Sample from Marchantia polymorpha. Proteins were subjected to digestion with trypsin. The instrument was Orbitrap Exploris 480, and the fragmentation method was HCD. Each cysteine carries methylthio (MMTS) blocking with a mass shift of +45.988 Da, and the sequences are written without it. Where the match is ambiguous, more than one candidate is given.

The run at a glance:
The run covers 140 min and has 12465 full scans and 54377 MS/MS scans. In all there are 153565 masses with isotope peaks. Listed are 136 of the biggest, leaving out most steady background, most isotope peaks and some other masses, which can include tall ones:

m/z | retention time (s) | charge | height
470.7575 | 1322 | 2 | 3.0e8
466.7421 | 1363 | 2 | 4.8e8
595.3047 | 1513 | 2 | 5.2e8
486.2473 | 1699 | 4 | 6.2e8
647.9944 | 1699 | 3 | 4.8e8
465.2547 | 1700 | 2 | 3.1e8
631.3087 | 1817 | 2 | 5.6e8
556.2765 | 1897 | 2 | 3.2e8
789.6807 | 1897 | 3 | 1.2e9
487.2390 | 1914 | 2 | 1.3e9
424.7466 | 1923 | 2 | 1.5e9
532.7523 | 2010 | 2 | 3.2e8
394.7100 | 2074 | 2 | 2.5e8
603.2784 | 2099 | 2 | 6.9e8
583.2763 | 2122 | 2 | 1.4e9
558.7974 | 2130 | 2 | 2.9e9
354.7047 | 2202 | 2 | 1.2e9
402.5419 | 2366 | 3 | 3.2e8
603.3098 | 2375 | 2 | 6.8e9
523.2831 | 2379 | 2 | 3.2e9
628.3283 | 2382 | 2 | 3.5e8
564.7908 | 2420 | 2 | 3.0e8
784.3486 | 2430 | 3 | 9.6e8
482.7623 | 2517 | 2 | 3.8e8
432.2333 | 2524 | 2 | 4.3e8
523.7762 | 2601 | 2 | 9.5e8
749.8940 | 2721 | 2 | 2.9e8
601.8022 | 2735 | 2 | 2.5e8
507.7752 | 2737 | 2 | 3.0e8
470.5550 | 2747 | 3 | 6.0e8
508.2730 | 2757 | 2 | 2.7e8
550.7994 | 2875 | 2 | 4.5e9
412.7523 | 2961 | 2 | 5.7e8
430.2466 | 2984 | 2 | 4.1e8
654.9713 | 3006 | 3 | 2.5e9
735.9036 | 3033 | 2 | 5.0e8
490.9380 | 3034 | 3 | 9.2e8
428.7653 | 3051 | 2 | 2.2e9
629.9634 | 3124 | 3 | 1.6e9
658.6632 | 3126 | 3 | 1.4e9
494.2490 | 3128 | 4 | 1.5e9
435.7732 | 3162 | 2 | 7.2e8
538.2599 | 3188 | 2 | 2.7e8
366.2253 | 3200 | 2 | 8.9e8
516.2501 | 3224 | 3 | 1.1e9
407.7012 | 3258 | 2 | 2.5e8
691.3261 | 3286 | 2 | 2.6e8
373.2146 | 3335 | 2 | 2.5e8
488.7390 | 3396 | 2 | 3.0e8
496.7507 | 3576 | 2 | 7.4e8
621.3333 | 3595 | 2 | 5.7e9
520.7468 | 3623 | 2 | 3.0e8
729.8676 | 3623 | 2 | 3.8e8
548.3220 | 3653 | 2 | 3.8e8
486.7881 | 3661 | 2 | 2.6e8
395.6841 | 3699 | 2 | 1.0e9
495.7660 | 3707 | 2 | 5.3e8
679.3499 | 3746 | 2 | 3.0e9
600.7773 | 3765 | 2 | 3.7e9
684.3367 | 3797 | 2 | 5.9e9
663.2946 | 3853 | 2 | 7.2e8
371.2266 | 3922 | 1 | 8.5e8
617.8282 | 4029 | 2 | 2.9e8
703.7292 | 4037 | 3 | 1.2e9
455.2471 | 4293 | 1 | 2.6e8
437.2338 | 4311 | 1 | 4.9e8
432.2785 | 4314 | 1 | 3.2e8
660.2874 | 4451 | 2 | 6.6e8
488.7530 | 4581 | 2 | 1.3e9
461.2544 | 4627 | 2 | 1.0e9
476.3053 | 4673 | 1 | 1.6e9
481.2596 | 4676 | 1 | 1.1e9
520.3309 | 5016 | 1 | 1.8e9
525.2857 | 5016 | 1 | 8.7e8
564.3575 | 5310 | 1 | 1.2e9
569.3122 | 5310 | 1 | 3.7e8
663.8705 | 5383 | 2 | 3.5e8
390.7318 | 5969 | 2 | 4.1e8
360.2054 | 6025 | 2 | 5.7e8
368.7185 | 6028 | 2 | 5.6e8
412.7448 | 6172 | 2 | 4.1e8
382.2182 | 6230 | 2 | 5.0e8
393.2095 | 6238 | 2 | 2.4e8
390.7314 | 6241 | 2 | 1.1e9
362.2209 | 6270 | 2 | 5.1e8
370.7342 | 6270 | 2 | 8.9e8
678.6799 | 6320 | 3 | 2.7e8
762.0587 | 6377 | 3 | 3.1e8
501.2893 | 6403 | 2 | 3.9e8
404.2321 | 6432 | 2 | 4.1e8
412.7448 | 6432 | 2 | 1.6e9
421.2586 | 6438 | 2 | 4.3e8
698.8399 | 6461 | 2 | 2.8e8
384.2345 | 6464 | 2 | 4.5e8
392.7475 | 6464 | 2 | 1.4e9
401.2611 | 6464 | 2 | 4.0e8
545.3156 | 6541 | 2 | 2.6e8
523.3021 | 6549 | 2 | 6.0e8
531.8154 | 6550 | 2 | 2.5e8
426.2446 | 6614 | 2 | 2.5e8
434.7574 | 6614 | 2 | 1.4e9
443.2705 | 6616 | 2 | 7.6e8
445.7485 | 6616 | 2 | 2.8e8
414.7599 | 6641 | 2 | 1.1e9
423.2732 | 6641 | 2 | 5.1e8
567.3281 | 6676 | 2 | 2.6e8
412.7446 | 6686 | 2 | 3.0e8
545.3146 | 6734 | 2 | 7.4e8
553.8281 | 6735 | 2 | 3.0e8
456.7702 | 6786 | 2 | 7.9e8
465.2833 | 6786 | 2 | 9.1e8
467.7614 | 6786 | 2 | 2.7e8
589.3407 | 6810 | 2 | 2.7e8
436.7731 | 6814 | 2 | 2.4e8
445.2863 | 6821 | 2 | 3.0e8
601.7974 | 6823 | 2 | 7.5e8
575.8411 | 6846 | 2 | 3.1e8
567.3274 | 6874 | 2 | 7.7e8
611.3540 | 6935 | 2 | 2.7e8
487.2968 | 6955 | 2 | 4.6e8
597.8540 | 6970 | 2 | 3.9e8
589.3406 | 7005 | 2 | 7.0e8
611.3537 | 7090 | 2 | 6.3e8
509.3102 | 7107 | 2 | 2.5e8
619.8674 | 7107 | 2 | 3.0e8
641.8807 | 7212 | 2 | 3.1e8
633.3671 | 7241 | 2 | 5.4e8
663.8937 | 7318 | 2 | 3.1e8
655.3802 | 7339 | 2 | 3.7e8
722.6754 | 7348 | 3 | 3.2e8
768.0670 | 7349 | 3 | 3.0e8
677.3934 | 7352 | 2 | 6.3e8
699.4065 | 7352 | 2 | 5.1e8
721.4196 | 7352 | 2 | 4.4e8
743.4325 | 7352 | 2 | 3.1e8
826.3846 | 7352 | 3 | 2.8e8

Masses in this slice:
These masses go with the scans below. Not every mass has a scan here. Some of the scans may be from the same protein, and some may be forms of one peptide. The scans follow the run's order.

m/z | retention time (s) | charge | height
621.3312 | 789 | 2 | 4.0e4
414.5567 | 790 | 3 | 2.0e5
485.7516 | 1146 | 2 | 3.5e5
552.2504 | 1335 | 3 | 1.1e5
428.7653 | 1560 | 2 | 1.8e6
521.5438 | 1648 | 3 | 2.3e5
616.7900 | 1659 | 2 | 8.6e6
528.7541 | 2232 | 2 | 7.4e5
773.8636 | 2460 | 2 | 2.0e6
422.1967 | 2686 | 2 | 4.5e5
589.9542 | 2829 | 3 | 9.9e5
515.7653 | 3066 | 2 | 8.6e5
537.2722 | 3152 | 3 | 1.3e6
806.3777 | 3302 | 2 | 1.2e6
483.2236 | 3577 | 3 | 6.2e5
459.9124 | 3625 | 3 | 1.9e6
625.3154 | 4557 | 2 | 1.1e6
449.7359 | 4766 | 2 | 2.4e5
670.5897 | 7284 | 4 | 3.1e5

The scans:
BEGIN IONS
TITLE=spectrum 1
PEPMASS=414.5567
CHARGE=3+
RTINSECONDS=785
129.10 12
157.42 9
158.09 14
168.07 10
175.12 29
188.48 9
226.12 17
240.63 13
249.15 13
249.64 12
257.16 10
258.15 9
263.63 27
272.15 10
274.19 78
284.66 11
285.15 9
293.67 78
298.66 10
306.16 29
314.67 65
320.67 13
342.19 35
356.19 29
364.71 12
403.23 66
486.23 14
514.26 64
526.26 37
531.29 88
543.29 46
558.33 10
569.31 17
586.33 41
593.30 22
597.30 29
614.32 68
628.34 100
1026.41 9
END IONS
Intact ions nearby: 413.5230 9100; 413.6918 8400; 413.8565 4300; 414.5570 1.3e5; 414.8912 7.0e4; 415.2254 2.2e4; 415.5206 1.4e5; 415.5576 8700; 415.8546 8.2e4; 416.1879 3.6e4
Labelled peaks:
158.09  y1-NH3
175.12  y1
226.12  internal PQ
257.16  y2-NH3
263.63  b4-NH3 2+
272.15  b4 2+
274.19  y2
298.66  b5-H2O 2+
306.16  y5-NH3 2+
314.67  y5 2+
356.19  b6 2+
403.23  y3
486.23  internal REEA
514.26  y4-NH3
526.26  b4-NH3
531.29  y4
543.29  b4
586.33  a5
597.30  b5-NH3
614.32  b5
628.34  y5
Candidate: KREEAPQEVR
Probability correct: 99%

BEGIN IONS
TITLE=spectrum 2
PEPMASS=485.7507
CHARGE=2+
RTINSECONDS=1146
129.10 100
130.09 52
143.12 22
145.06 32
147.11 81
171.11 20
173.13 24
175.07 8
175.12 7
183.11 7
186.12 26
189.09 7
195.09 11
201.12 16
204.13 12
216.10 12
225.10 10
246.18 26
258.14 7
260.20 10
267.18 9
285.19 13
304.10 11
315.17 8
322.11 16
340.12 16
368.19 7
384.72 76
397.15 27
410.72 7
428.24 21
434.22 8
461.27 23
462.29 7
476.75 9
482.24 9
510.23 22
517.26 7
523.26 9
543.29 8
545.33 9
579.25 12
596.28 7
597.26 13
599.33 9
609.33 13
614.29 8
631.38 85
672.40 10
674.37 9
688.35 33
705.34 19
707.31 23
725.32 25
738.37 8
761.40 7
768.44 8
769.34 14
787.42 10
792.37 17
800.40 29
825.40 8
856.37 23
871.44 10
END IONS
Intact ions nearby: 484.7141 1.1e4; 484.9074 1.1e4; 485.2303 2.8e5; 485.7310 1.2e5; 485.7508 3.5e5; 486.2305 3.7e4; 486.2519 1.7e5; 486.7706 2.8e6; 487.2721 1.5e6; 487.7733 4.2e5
Labelled peaks:
129.10  y1-H2O
130.09  y1-NH3
143.12  internal GI-CO
147.11  y1
171.11  internal GI
173.13  internal IS-CO
175.07  a2
183.11  internal IS-H2O
195.09  internal HG
201.12  internal IS
216.10  internal SQ
225.10  internal SH
246.18  y2
258.14  internal GIS
315.17  internal SQV
322.11  b3-H2O
340.12  b3
384.72  y7 2+
397.15  b4
428.24  y8 2+
461.27  y4
476.75  p-H2O 2+
482.24  a5
510.23  b5
579.25  b6-H2O
597.26  b6
631.38  y6
707.31  b7-H2O
725.32  b7
768.44  y7
Candidate: DSHGISQVK
Probability correct: 99%
Looks chimeric with: SGSEM(+15.99)TTLK [z=2] - b2 145.06, y2 260.20, y4 462.29, y5 609.33, y6 738.37, y7 825.40

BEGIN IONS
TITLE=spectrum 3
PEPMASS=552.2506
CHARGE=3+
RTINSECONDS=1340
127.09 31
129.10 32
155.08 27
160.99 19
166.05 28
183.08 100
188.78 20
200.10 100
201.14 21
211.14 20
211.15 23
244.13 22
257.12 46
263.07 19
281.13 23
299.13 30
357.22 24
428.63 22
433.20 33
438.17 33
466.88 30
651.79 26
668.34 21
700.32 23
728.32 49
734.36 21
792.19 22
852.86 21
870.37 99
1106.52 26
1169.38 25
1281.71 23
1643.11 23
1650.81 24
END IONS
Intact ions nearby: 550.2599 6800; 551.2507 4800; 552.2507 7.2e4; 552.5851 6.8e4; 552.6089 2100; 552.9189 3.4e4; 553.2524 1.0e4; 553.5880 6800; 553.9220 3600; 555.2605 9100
Labelled peaks: no ion series assigned
Candidate: no peptide assigned

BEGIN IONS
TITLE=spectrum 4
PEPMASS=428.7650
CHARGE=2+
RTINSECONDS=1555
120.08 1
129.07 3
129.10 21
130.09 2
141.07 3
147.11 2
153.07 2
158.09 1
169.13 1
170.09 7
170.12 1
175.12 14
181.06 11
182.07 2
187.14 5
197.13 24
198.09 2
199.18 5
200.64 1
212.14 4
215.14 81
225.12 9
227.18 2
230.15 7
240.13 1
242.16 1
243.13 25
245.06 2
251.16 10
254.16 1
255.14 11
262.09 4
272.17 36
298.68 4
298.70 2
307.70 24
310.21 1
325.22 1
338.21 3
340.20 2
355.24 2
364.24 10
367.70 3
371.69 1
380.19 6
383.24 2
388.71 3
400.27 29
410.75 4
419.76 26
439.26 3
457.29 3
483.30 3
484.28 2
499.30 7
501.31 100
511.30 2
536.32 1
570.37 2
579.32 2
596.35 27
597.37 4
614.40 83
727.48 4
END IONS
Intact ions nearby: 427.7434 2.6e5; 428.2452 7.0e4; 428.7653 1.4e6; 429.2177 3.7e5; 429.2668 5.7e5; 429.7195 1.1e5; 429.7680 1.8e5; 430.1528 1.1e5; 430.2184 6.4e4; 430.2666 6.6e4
Labelled peaks:
158.09  y1-NH3
175.12  y1
199.18  internal LL-CO
212.14  internal TK-H2O
215.14  a2
225.12  b2-H2O
227.18  internal LL
230.15  internal TK
242.16  y4-H2O 2+
243.13  b2
251.16  y4 2+
254.16  y2-H2O
255.14  y2-NH3
272.17  y2
298.70  y5-H2O 2+
307.70  y5 2+
338.21  b3-H2O
355.24  y6-H2O 2+
364.24  y6 2+
383.24  y3-NH3
400.27  y3
419.76  p-H2O 2+
439.26  b4-H2O
483.30  y4-H2O
484.28  y4-NH3
501.31  y4
597.37  y5-NH3
614.40  y5
727.48  y6
Candidate: ELLTKPR
Probability correct: 99%

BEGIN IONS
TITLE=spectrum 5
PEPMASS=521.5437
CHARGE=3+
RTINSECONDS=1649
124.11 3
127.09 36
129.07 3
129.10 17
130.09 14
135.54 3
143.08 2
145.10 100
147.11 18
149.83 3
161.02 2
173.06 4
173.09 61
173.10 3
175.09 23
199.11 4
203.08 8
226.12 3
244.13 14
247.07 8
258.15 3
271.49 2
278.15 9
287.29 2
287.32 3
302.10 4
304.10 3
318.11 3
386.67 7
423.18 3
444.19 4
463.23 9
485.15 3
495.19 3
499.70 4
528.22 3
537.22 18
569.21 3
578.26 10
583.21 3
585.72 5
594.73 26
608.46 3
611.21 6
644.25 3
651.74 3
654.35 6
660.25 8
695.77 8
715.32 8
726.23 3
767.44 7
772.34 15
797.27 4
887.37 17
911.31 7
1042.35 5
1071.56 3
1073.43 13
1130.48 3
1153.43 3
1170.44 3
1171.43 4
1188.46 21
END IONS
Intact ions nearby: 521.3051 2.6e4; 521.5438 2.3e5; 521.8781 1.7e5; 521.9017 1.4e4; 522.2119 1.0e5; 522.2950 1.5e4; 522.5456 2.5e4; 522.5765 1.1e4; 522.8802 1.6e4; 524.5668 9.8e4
Labelled peaks:
129.10  y1-H2O
130.09  y1-NH3
143.08  internal AA
145.10  a2
147.11  y1
173.06  internal DG
173.09  b2
175.09  internal AM-CO
203.08  internal AM
226.12  b3-H2O
244.13  b3
247.07  internal MD
278.15  y2
302.10  internal DGE
304.10  internal MDG
318.11  internal AMD
386.67  y7 2+
444.19  y8 2+
463.23  y4
499.70  y9-H2O 2+
528.22  y10-H2O 2+
537.22  y10 2+
578.26  y5
585.72  y11-H2O 2+
594.73  y11 2+
651.74  y12-NH3 2+
660.25  y12 2+
695.77  y13 2+
715.32  y6
772.34  y7
887.37  y8
1073.43  y10
1170.44  y11-H2O
1171.43  b12
1188.46  y11
Candidate: TAAMDGEDGHDANMK
Probability correct: 99%

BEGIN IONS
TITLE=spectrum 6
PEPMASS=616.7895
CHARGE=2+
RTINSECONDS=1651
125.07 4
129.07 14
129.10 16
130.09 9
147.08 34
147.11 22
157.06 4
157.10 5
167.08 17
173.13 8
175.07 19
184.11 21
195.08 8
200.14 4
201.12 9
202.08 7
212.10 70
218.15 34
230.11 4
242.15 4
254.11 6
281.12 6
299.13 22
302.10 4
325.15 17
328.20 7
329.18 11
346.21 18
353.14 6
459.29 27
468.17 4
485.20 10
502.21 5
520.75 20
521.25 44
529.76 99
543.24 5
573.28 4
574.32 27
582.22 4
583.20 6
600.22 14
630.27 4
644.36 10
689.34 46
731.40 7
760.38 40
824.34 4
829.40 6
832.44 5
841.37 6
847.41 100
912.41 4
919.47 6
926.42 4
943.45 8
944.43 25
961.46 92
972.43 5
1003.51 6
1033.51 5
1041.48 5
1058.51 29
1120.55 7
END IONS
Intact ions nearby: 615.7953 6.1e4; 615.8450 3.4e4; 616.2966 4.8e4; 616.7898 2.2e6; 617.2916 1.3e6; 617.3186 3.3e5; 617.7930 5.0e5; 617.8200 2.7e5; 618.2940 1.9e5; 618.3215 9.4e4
Labelled peaks:
129.10  y1-H2O
130.09  y1-NH3
147.08  a2
147.11  y1
157.06  b2-H2O
175.07  b2
184.11  internal PN-CO
200.14  y2-H2O
201.12  y2-NH3
202.08  internal NS
212.10  internal PN
218.15  y2
242.15  internal LQ
254.11  b3-H2O
281.12  internal SPN-H2O
299.13  internal SPN
302.10  internal ADD
328.20  y3-H2O
329.18  y3-NH3
346.21  y3
459.29  y4
485.20  internal PNSAD
520.75  y10-H2O 2+
521.25  y10-NH3 2+
529.76  y10 2+
573.28  y11 2+
574.32  y5
600.22  internal PNSADD
689.34  y6
760.38  y7
829.40  y8-H2O
847.41  y8
943.45  y9-H2O
944.43  y9-NH3
961.46  y9
1041.48  y10-NH3
1058.51  y10
Candidate: SSPNSADDLQAK
Probability correct: 99%

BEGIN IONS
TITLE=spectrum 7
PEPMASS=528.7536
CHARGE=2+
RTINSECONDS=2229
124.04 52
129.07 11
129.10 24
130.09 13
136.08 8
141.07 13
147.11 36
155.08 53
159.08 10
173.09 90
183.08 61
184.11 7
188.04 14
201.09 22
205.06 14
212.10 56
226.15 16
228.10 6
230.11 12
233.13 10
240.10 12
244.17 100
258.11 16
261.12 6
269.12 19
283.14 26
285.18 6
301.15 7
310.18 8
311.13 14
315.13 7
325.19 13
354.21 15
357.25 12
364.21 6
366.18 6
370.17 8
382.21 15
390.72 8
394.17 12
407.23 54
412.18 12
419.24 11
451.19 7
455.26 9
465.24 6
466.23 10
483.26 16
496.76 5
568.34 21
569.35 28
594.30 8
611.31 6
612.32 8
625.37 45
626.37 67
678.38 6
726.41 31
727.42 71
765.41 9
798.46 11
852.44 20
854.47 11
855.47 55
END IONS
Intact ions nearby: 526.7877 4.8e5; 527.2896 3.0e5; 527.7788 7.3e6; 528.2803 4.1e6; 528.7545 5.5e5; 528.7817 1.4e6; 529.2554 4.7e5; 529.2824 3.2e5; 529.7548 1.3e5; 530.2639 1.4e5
Labelled peaks:
129.10  y1-H2O
130.09  y1-NH3
136.08  imm Y
141.07  b2-CH4SO
147.11  y1
205.06  b2
228.10  b3-CH4SO
310.18  y2
315.13  b4-CH4SO
407.23  y3
496.76  p-CH4SO 2+
678.38  y6
765.41  y7
852.44  y8
Candidate: GM(+15.99)SSSALPYK
Probability correct: 90%
Looks chimeric with: EAGATGPNLPK [z=2] - b2 201.09, y2 244.17, b3 258.11, y3 357.25, y5 568.34, y6 625.37, y7 726.41, y9 854.47

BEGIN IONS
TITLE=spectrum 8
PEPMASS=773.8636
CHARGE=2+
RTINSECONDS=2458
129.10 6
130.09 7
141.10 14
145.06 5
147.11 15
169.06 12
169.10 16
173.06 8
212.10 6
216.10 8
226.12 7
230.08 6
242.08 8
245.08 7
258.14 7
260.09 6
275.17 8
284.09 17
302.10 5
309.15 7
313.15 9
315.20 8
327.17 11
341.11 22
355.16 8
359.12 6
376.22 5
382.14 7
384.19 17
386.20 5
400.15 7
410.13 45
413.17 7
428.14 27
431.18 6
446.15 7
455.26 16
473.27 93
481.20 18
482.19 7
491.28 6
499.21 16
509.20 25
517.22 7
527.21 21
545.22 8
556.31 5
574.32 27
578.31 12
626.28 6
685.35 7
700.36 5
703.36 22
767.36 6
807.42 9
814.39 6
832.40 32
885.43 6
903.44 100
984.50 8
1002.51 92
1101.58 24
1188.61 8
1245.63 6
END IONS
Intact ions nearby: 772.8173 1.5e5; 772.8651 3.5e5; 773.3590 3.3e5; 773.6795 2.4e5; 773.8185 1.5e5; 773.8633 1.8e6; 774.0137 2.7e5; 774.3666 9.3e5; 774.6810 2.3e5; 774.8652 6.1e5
Labelled peaks:
129.10  y1-H2O
130.09  y1-NH3
145.06  internal GS
147.11  y1
169.06  b2-H2O
173.06  internal GD
230.08  internal GDG
242.08  internal DGS-H2O
258.14  y2-NH3
260.09  internal DGS
275.17  y2
284.09  b3-H2O
302.10  b3
309.15  internal PTQ-H2O
327.17  internal PTQ
341.11  b4-H2O
359.12  b4
376.22  y3
428.14  b5-H2O
431.18  internal AEET
446.15  b5
455.26  y4-H2O
473.27  y4
517.22  a6
527.21  b6-H2O
545.22  b6
556.31  y5-H2O
574.32  y5
626.28  b7-H2O
685.35  y6-H2O
703.36  y6
814.39  y7-H2O
832.40  y7
885.43  y8-H2O
903.44  y8
984.50  y9-H2O
1002.51  y9
1101.58  y10
1188.61  y11
1245.63  y12
Candidate: EGDGSVVAEETPTQK
Probability correct: 99%

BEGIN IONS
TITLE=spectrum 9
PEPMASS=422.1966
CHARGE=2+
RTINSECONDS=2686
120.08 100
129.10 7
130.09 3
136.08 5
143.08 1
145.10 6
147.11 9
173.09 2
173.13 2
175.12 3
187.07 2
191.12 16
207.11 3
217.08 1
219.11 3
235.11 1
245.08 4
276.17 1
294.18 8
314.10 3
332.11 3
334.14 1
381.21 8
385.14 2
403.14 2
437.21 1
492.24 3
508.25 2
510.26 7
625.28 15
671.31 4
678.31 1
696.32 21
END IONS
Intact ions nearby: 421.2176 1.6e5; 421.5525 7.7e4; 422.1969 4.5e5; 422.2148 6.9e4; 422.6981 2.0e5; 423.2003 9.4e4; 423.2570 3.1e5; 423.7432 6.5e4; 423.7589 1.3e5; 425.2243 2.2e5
Labelled peaks:
120.08  imm F
129.10  y1-H2O
130.09  y1-NH3
147.11  y1
187.07  internal AD
191.12  a2
207.11  internal SF-CO
217.08  internal ES
219.11  b2
235.11  internal SF
245.08  internal DE
276.17  y2-H2O
294.18  y2
314.10  internal DES-H2O
332.11  internal DES
334.14  b3
381.21  y3
403.14  internal ADES
492.24  y4-H2O
510.26  y4
625.28  y5
678.31  y6-H2O
696.32  y6
Candidate: FADESFK
Probability correct: 99%

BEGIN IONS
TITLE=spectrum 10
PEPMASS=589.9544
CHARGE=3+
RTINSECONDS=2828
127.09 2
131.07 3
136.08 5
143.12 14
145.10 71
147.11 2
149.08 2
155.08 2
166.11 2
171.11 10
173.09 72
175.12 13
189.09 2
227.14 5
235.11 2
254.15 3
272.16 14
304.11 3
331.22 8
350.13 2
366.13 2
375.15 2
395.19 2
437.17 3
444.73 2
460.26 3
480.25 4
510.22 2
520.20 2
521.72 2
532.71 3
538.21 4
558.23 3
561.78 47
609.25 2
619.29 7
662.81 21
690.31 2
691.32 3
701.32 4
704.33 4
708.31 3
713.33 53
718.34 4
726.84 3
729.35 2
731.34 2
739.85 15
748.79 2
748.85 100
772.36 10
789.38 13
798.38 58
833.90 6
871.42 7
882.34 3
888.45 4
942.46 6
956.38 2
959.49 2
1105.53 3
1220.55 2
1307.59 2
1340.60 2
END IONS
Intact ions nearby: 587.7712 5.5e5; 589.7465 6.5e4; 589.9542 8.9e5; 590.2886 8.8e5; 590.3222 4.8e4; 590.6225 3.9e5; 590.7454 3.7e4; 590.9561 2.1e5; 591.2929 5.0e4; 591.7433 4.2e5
Labelled peaks:
136.08  imm Y
143.12  internal AV-CO
145.10  a2
155.08  b2-H2O
166.11  y2 2+
171.11  internal AV
173.09  b2
175.12  y1
189.09  internal TS
235.11  internal YA
254.15  b3-H2O
272.16  b3
304.11  internal TSD
331.22  y2
350.13  internal DYA
366.13  internal SDY
375.15  internal ATSD
395.19  y6 2+
437.17  internal SDYA
444.73  y7 2+
460.26  y3
480.25  y8 2+
561.78  y9 2+
619.29  y10 2+
662.81  y11 2+
701.32  y5-NH3
704.33  y12-H2O 2+
713.33  y12 2+
739.85  y13-H2O 2+
748.85  y13 2+
772.36  y6-NH3
789.38  y6
798.38  y14 2+
833.90  y15 2+
871.42  y7-NH3
888.45  y7
942.46  y8-NH3
959.49  y8
1105.53  y9-NH3
1220.55  y10-NH3
1307.59  y11-NH3
Candidate: TAVATSDYAVAEEERR
Probability correct: 99%

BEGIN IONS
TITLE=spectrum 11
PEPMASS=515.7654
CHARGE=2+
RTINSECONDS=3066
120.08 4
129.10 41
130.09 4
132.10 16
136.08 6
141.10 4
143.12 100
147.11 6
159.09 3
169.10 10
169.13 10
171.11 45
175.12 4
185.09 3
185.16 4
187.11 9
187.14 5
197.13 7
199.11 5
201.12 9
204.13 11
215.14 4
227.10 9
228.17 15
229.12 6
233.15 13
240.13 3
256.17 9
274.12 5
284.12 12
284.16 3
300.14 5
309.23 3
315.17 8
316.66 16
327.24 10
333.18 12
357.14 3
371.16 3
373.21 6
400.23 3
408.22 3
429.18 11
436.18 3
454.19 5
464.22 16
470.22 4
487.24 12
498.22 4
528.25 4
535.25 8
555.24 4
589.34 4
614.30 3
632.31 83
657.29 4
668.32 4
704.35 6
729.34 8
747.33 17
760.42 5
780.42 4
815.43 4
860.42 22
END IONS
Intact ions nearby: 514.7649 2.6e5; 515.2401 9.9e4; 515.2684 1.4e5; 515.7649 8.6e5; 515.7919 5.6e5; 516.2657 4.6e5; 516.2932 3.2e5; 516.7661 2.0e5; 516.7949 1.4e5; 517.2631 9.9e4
Labelled peaks:
129.10  y1-H2O
130.09  y1-NH3
141.10  internal PA-CO
143.12  a2
147.11  y1
169.10  internal PA
171.11  b2
187.11  y2-NH3
201.12  internal LD-CO
204.13  y2
229.12  internal LD
284.12  internal DPA
300.14  internal PAM
315.17  y3-H2O
316.66  y6 2+
333.18  y3
429.18  internal PAME
464.22  y4
535.25  y5
614.30  y6-H2O
632.31  y6
747.33  y7
860.42  y8
Candidate: AVLDPAMEGK
Probability correct: 99%

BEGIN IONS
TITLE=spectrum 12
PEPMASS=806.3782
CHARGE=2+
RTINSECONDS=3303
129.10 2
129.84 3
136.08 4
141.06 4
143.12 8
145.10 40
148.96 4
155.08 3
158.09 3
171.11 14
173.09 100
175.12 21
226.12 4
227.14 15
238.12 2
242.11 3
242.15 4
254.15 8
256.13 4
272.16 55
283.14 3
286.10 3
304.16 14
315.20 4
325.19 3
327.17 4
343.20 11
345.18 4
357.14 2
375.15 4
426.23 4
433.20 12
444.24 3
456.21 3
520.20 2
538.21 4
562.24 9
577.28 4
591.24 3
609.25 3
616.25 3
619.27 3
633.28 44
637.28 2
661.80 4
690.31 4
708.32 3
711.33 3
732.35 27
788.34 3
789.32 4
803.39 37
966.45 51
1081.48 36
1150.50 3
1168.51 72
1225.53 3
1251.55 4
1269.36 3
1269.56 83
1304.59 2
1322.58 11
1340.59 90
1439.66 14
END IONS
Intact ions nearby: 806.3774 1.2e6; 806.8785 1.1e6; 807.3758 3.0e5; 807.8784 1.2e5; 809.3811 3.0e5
Against scan 10, the neutral mass is about 156.10 Da lighter. Shared peaks include scan 10's b2, b3 and y1. Shifted by that mass: scan 10's y3 to 304.16 (y2 here), y6 to 633.28 (y5 here), y7 to 732.35 (y6 here), y8 to 803.39 (y7 here).
Labelled peaks:
136.08  imm Y
143.12  internal AV-CO
145.10  a2
155.08  b2-H2O
158.09  y1-NH3
171.11  internal AV
173.09  b2
175.12  y1
242.15  internal AVA
254.15  b3-H2O
272.16  b3
304.16  y2
315.20  a4
325.19  b4-H2O
343.20  b4
375.15  internal ATSD
426.23  b5-H2O
433.20  y3
444.24  b5
562.24  y4
616.25  y5-NH3
633.28  y5
661.80  y12-H2O 2+
711.33  y13-H2O 2+
732.35  y6
803.39  y7
966.45  y8
1081.48  y9
1150.50  y10-H2O
1168.51  y10
1251.55  y11-H2O
1269.56  y11
1322.58  y12-H2O
1340.59  y12
1439.66  y13
Candidate: TAVATSDYAVAEEER
Probability correct: 99%

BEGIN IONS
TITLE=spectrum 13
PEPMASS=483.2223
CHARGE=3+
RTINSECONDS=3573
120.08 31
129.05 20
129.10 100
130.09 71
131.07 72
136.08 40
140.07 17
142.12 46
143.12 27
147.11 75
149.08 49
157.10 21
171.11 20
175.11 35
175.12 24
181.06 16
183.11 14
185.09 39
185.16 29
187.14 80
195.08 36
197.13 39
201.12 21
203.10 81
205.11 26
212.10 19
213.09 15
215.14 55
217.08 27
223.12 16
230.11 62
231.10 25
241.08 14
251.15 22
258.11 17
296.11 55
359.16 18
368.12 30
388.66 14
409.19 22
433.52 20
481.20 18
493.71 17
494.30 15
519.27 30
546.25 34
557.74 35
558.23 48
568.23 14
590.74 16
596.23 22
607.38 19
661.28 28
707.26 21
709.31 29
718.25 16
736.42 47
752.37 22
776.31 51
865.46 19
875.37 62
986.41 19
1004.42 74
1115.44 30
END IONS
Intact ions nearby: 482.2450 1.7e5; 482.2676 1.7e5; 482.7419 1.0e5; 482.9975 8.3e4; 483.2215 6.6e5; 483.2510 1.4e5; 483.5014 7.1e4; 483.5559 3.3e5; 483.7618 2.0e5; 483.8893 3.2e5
Labelled peaks:
129.10  y1-H2O
130.09  y1-NH3
147.11  y1
187.14  a2
197.13  b2-H2O
215.14  b2
296.11  y2
359.16  internal TQE
368.12  internal DDH
388.66  y6 2+
409.19  y3
481.20  internal DDHI
493.71  y8-H2O 2+
546.25  y4
557.74  y9-H2O 2+
558.23  y9-NH3 2+
661.28  y5
776.31  y6
875.37  y7
986.41  y8-H2O
1004.42  y8
1115.44  y9-NH3
Candidate: ITTQEVDDHICK
Probability correct: 99%

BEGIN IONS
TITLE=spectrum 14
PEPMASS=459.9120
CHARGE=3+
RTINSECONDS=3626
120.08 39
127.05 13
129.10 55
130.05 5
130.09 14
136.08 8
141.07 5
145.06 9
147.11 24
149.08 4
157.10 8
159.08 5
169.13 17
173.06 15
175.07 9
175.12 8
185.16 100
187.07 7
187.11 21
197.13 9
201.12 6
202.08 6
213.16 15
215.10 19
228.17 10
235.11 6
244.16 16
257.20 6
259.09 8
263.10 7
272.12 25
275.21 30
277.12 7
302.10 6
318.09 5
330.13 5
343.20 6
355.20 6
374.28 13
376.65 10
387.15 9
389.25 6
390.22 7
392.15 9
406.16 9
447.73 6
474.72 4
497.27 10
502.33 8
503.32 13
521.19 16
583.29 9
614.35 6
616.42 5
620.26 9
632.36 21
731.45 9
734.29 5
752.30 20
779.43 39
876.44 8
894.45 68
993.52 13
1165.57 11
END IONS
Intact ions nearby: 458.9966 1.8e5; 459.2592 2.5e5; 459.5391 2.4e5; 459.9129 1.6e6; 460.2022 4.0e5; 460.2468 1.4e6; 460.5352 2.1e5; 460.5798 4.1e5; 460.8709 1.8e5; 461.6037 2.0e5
Labelled peaks:
120.08  imm F
129.10  y1-H2O
130.09  y1-NH3
145.06  internal GD-CO
147.11  y1
157.10  internal VG
173.06  internal GD
185.16  a2
187.11  internal DV-CO
213.16  b2
215.10  internal DV
228.17  internal VK
235.11  internal DF-CO
257.20  y2-H2O
259.09  internal EE
263.10  internal DF
272.12  internal VGD
275.21  y2
277.12  internal FE
330.13  internal DVD
374.28  y3
387.15  internal GDVD
390.22  y6 2+
392.15  internal DFE
406.16  internal FEE
447.73  y7 2+
497.27  y8 2+
503.32  y4
521.19  internal DFEE
583.29  y10 2+
614.35  y5-H2O
632.36  y5
779.43  y6
876.44  y7-H2O
894.45  y7
993.52  y8
1165.57  y10
Candidate: LVGDVDFEEVKK
Probability correct: 99%

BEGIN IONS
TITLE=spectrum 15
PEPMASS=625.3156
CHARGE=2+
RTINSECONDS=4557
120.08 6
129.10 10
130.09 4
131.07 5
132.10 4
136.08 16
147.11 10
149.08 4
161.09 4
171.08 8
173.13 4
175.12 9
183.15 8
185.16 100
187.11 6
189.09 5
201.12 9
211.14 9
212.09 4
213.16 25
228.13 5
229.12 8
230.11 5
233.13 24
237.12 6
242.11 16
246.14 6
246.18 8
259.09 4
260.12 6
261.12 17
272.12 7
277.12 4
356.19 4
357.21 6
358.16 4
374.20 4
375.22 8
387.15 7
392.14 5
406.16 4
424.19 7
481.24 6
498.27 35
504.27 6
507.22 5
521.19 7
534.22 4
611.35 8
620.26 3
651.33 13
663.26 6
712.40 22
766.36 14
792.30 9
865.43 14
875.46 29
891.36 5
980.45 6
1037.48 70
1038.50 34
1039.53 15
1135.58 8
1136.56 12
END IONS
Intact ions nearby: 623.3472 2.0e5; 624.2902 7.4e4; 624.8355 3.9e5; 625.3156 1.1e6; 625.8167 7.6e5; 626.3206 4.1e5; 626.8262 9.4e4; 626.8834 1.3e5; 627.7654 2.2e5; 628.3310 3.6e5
Compared with scan 14, this peptide measures about 128.10 Da lighter. The peaks in common include scan 14's b2 and y1. Moved by the same mass: scan 14's y3 to 246.18 (y2 here), y4 to 375.22 (y3 here), y5 to 504.27 (y4 here), y6 to 651.33 (y5 here), y7 to 766.36 (y6 here).
Labelled peaks:
120.08  imm F
129.10  y1-H2O
130.09  y1-NH3
147.11  y1
185.16  a2
201.12  internal EV-CO
213.16  b2
229.12  internal EV
246.18  y2
259.09  internal EE
272.12  internal VGD
277.12  internal FE
357.21  y3-H2O
358.16  internal EEV
375.22  y3
387.15  internal GDVD
392.14  internal DFE
406.16  internal FEE
504.27  y4
521.19  internal DFEE
651.33  y5
766.36  y6
865.43  y7
980.45  y8
1037.48  y9
Candidate: LVGDVDFEEVK
Probability correct: 99%

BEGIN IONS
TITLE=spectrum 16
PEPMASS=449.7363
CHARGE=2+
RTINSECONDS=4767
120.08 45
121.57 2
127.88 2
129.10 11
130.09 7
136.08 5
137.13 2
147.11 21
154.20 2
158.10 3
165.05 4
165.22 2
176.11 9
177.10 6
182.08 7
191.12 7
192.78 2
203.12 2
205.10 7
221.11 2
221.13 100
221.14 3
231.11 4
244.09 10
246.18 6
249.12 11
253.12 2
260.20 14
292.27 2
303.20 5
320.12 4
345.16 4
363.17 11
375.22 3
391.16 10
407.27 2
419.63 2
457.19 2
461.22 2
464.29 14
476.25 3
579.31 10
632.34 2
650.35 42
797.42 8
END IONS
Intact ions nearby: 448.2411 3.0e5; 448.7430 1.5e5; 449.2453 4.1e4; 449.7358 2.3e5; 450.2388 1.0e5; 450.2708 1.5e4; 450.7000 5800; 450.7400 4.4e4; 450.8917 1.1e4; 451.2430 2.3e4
Labelled peaks:
120.08  imm F
129.10  y1-H2O
130.09  y1-NH3
147.11  y1
177.10  internal GF-CO
205.10  internal GF
221.13  a2
231.11  b2-H2O
244.09  internal ADG
249.12  b2
260.20  y2
320.12  internal DGF
391.16  internal FADG
407.27  y3
464.29  y4
579.31  y5
632.34  y6-H2O
650.35  y6
797.42  y7
Candidate: TFADGFLK
Probability correct: 99%

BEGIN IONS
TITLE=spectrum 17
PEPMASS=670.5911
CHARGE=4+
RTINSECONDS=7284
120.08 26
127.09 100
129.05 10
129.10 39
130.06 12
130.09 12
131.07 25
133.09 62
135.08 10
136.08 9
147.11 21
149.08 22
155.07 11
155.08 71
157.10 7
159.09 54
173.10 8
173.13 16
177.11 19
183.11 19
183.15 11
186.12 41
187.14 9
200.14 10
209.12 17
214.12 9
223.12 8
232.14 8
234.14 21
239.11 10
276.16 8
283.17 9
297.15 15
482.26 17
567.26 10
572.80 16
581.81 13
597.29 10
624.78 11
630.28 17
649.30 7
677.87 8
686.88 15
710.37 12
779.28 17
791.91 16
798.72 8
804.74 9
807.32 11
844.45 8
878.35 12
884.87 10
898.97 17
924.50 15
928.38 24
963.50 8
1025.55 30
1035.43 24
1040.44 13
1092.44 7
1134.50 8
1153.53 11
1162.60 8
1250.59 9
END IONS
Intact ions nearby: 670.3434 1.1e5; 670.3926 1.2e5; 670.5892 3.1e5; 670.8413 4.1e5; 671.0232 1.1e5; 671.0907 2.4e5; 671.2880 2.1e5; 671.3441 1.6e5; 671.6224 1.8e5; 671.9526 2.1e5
Labelled peaks:
120.08  imm F
127.09  a2
129.10  y1-H2O
130.09  y1-NH3
147.11  y1
155.08  b2
159.09  imm W
234.14  y2
239.11  internal TH
482.26  y4
572.80  y10-H2O 2+
581.81  y10 2+
597.29  y5
677.87  y12-H2O 2+
686.88  y12 2+
710.37  y6
804.74  y21 3+
844.45  y15 2+
924.50  y8
963.50  y17 2+
1025.55  y9
1162.60  y10
Candidate: GPLDNWATHLSDPLHTTIIDTFSK
Probability correct: 99%

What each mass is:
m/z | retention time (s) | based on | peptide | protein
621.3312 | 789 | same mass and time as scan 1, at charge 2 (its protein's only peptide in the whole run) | KREEAPQEVR | Pre-mRNA-splicing factor SYF2 (A0A176WHW7) (rests on one peptide)
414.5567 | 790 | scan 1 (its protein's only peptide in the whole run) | KREEAPQEVR | Pre-mRNA-splicing factor SYF2 (A0A176WHW7) (rests on one peptide)
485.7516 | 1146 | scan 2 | DSHGISQVK | Small ribosomal subunit protein uS15 N-terminal domain-containing protein (A0A176VEU4)
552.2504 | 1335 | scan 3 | not assigned | -
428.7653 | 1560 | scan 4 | ELLTKPR | RNA helicase (A0A176VUK2)
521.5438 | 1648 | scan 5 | TAAMDGEDGHDANMK | ABC transporter domain-containing protein (A0A176VU79)
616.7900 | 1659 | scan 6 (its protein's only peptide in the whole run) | SSPNSADDLQAK | CP12 domain-containing protein (A0A176VXM0) (rests on one peptide)
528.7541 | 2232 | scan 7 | GM(+15.99)SSSALPYK | Small ribosomal subunit protein uS15 N-terminal domain-containing protein (A0A176VEU4)
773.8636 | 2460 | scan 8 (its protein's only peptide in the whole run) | EGDGSVVAEETPTQK | Ribosome production factor 2 homolog (A0A176VTB4) (rests on one peptide)
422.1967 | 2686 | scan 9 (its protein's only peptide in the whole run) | FADESFK | Peptidyl-prolyl cis-trans isomerase (A0A176W179) (rests on one peptide)
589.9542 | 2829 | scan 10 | TAVATSDYAVAEEERR | RNA helicase (A0A176VUK2)
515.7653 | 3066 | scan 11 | AVLDPAMEGK | RNA helicase (A0A176VUK2)
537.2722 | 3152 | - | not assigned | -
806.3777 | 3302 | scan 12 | TAVATSDYAVAEEER | RNA helicase (A0A176VUK2)
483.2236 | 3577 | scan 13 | ITTQEVDDHICK | Small ribosomal subunit protein uS15 N-terminal domain-containing protein (A0A176VEU4)
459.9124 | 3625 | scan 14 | LVGDVDFEEVKK | Uncharacterized protein (A0A176WIM3)
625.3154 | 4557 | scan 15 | LVGDVDFEEVK | Uncharacterized protein (A0A176WIM3)
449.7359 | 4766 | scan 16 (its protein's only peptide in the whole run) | TFADGFLK | protein disulfide-isomerase (A0A176WQY8) (rests on one peptide)
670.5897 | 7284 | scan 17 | GPLDNWATHLSDPLHTTIIDTFSK | Chlorophyll a-b binding protein, chloroplastic (A0A176VRB8)

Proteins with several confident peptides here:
- Scans 2, 7 and 13: 3 peptides of Small ribosomal subunit protein uS15 N-terminal domain-containing protein (AXG93_2482s1030, A0A176VEU4). These scans cover residues 135-144, 153-164 and 181-189 of its 265 residues.
- Scans 4, 10, 11 and 12: 4 peptides of RNA helicase (AXG93_1615s1420, A0A176VUK2). These scans cover residues 176-191, 271-280 and 751-757 of its 966 residues.
- Scans 14 and 15: 2 peptides of Uncharacterized protein (AXG93_673s1540, A0A176WIM3). These scans cover residues 252-263 of its 299 residues.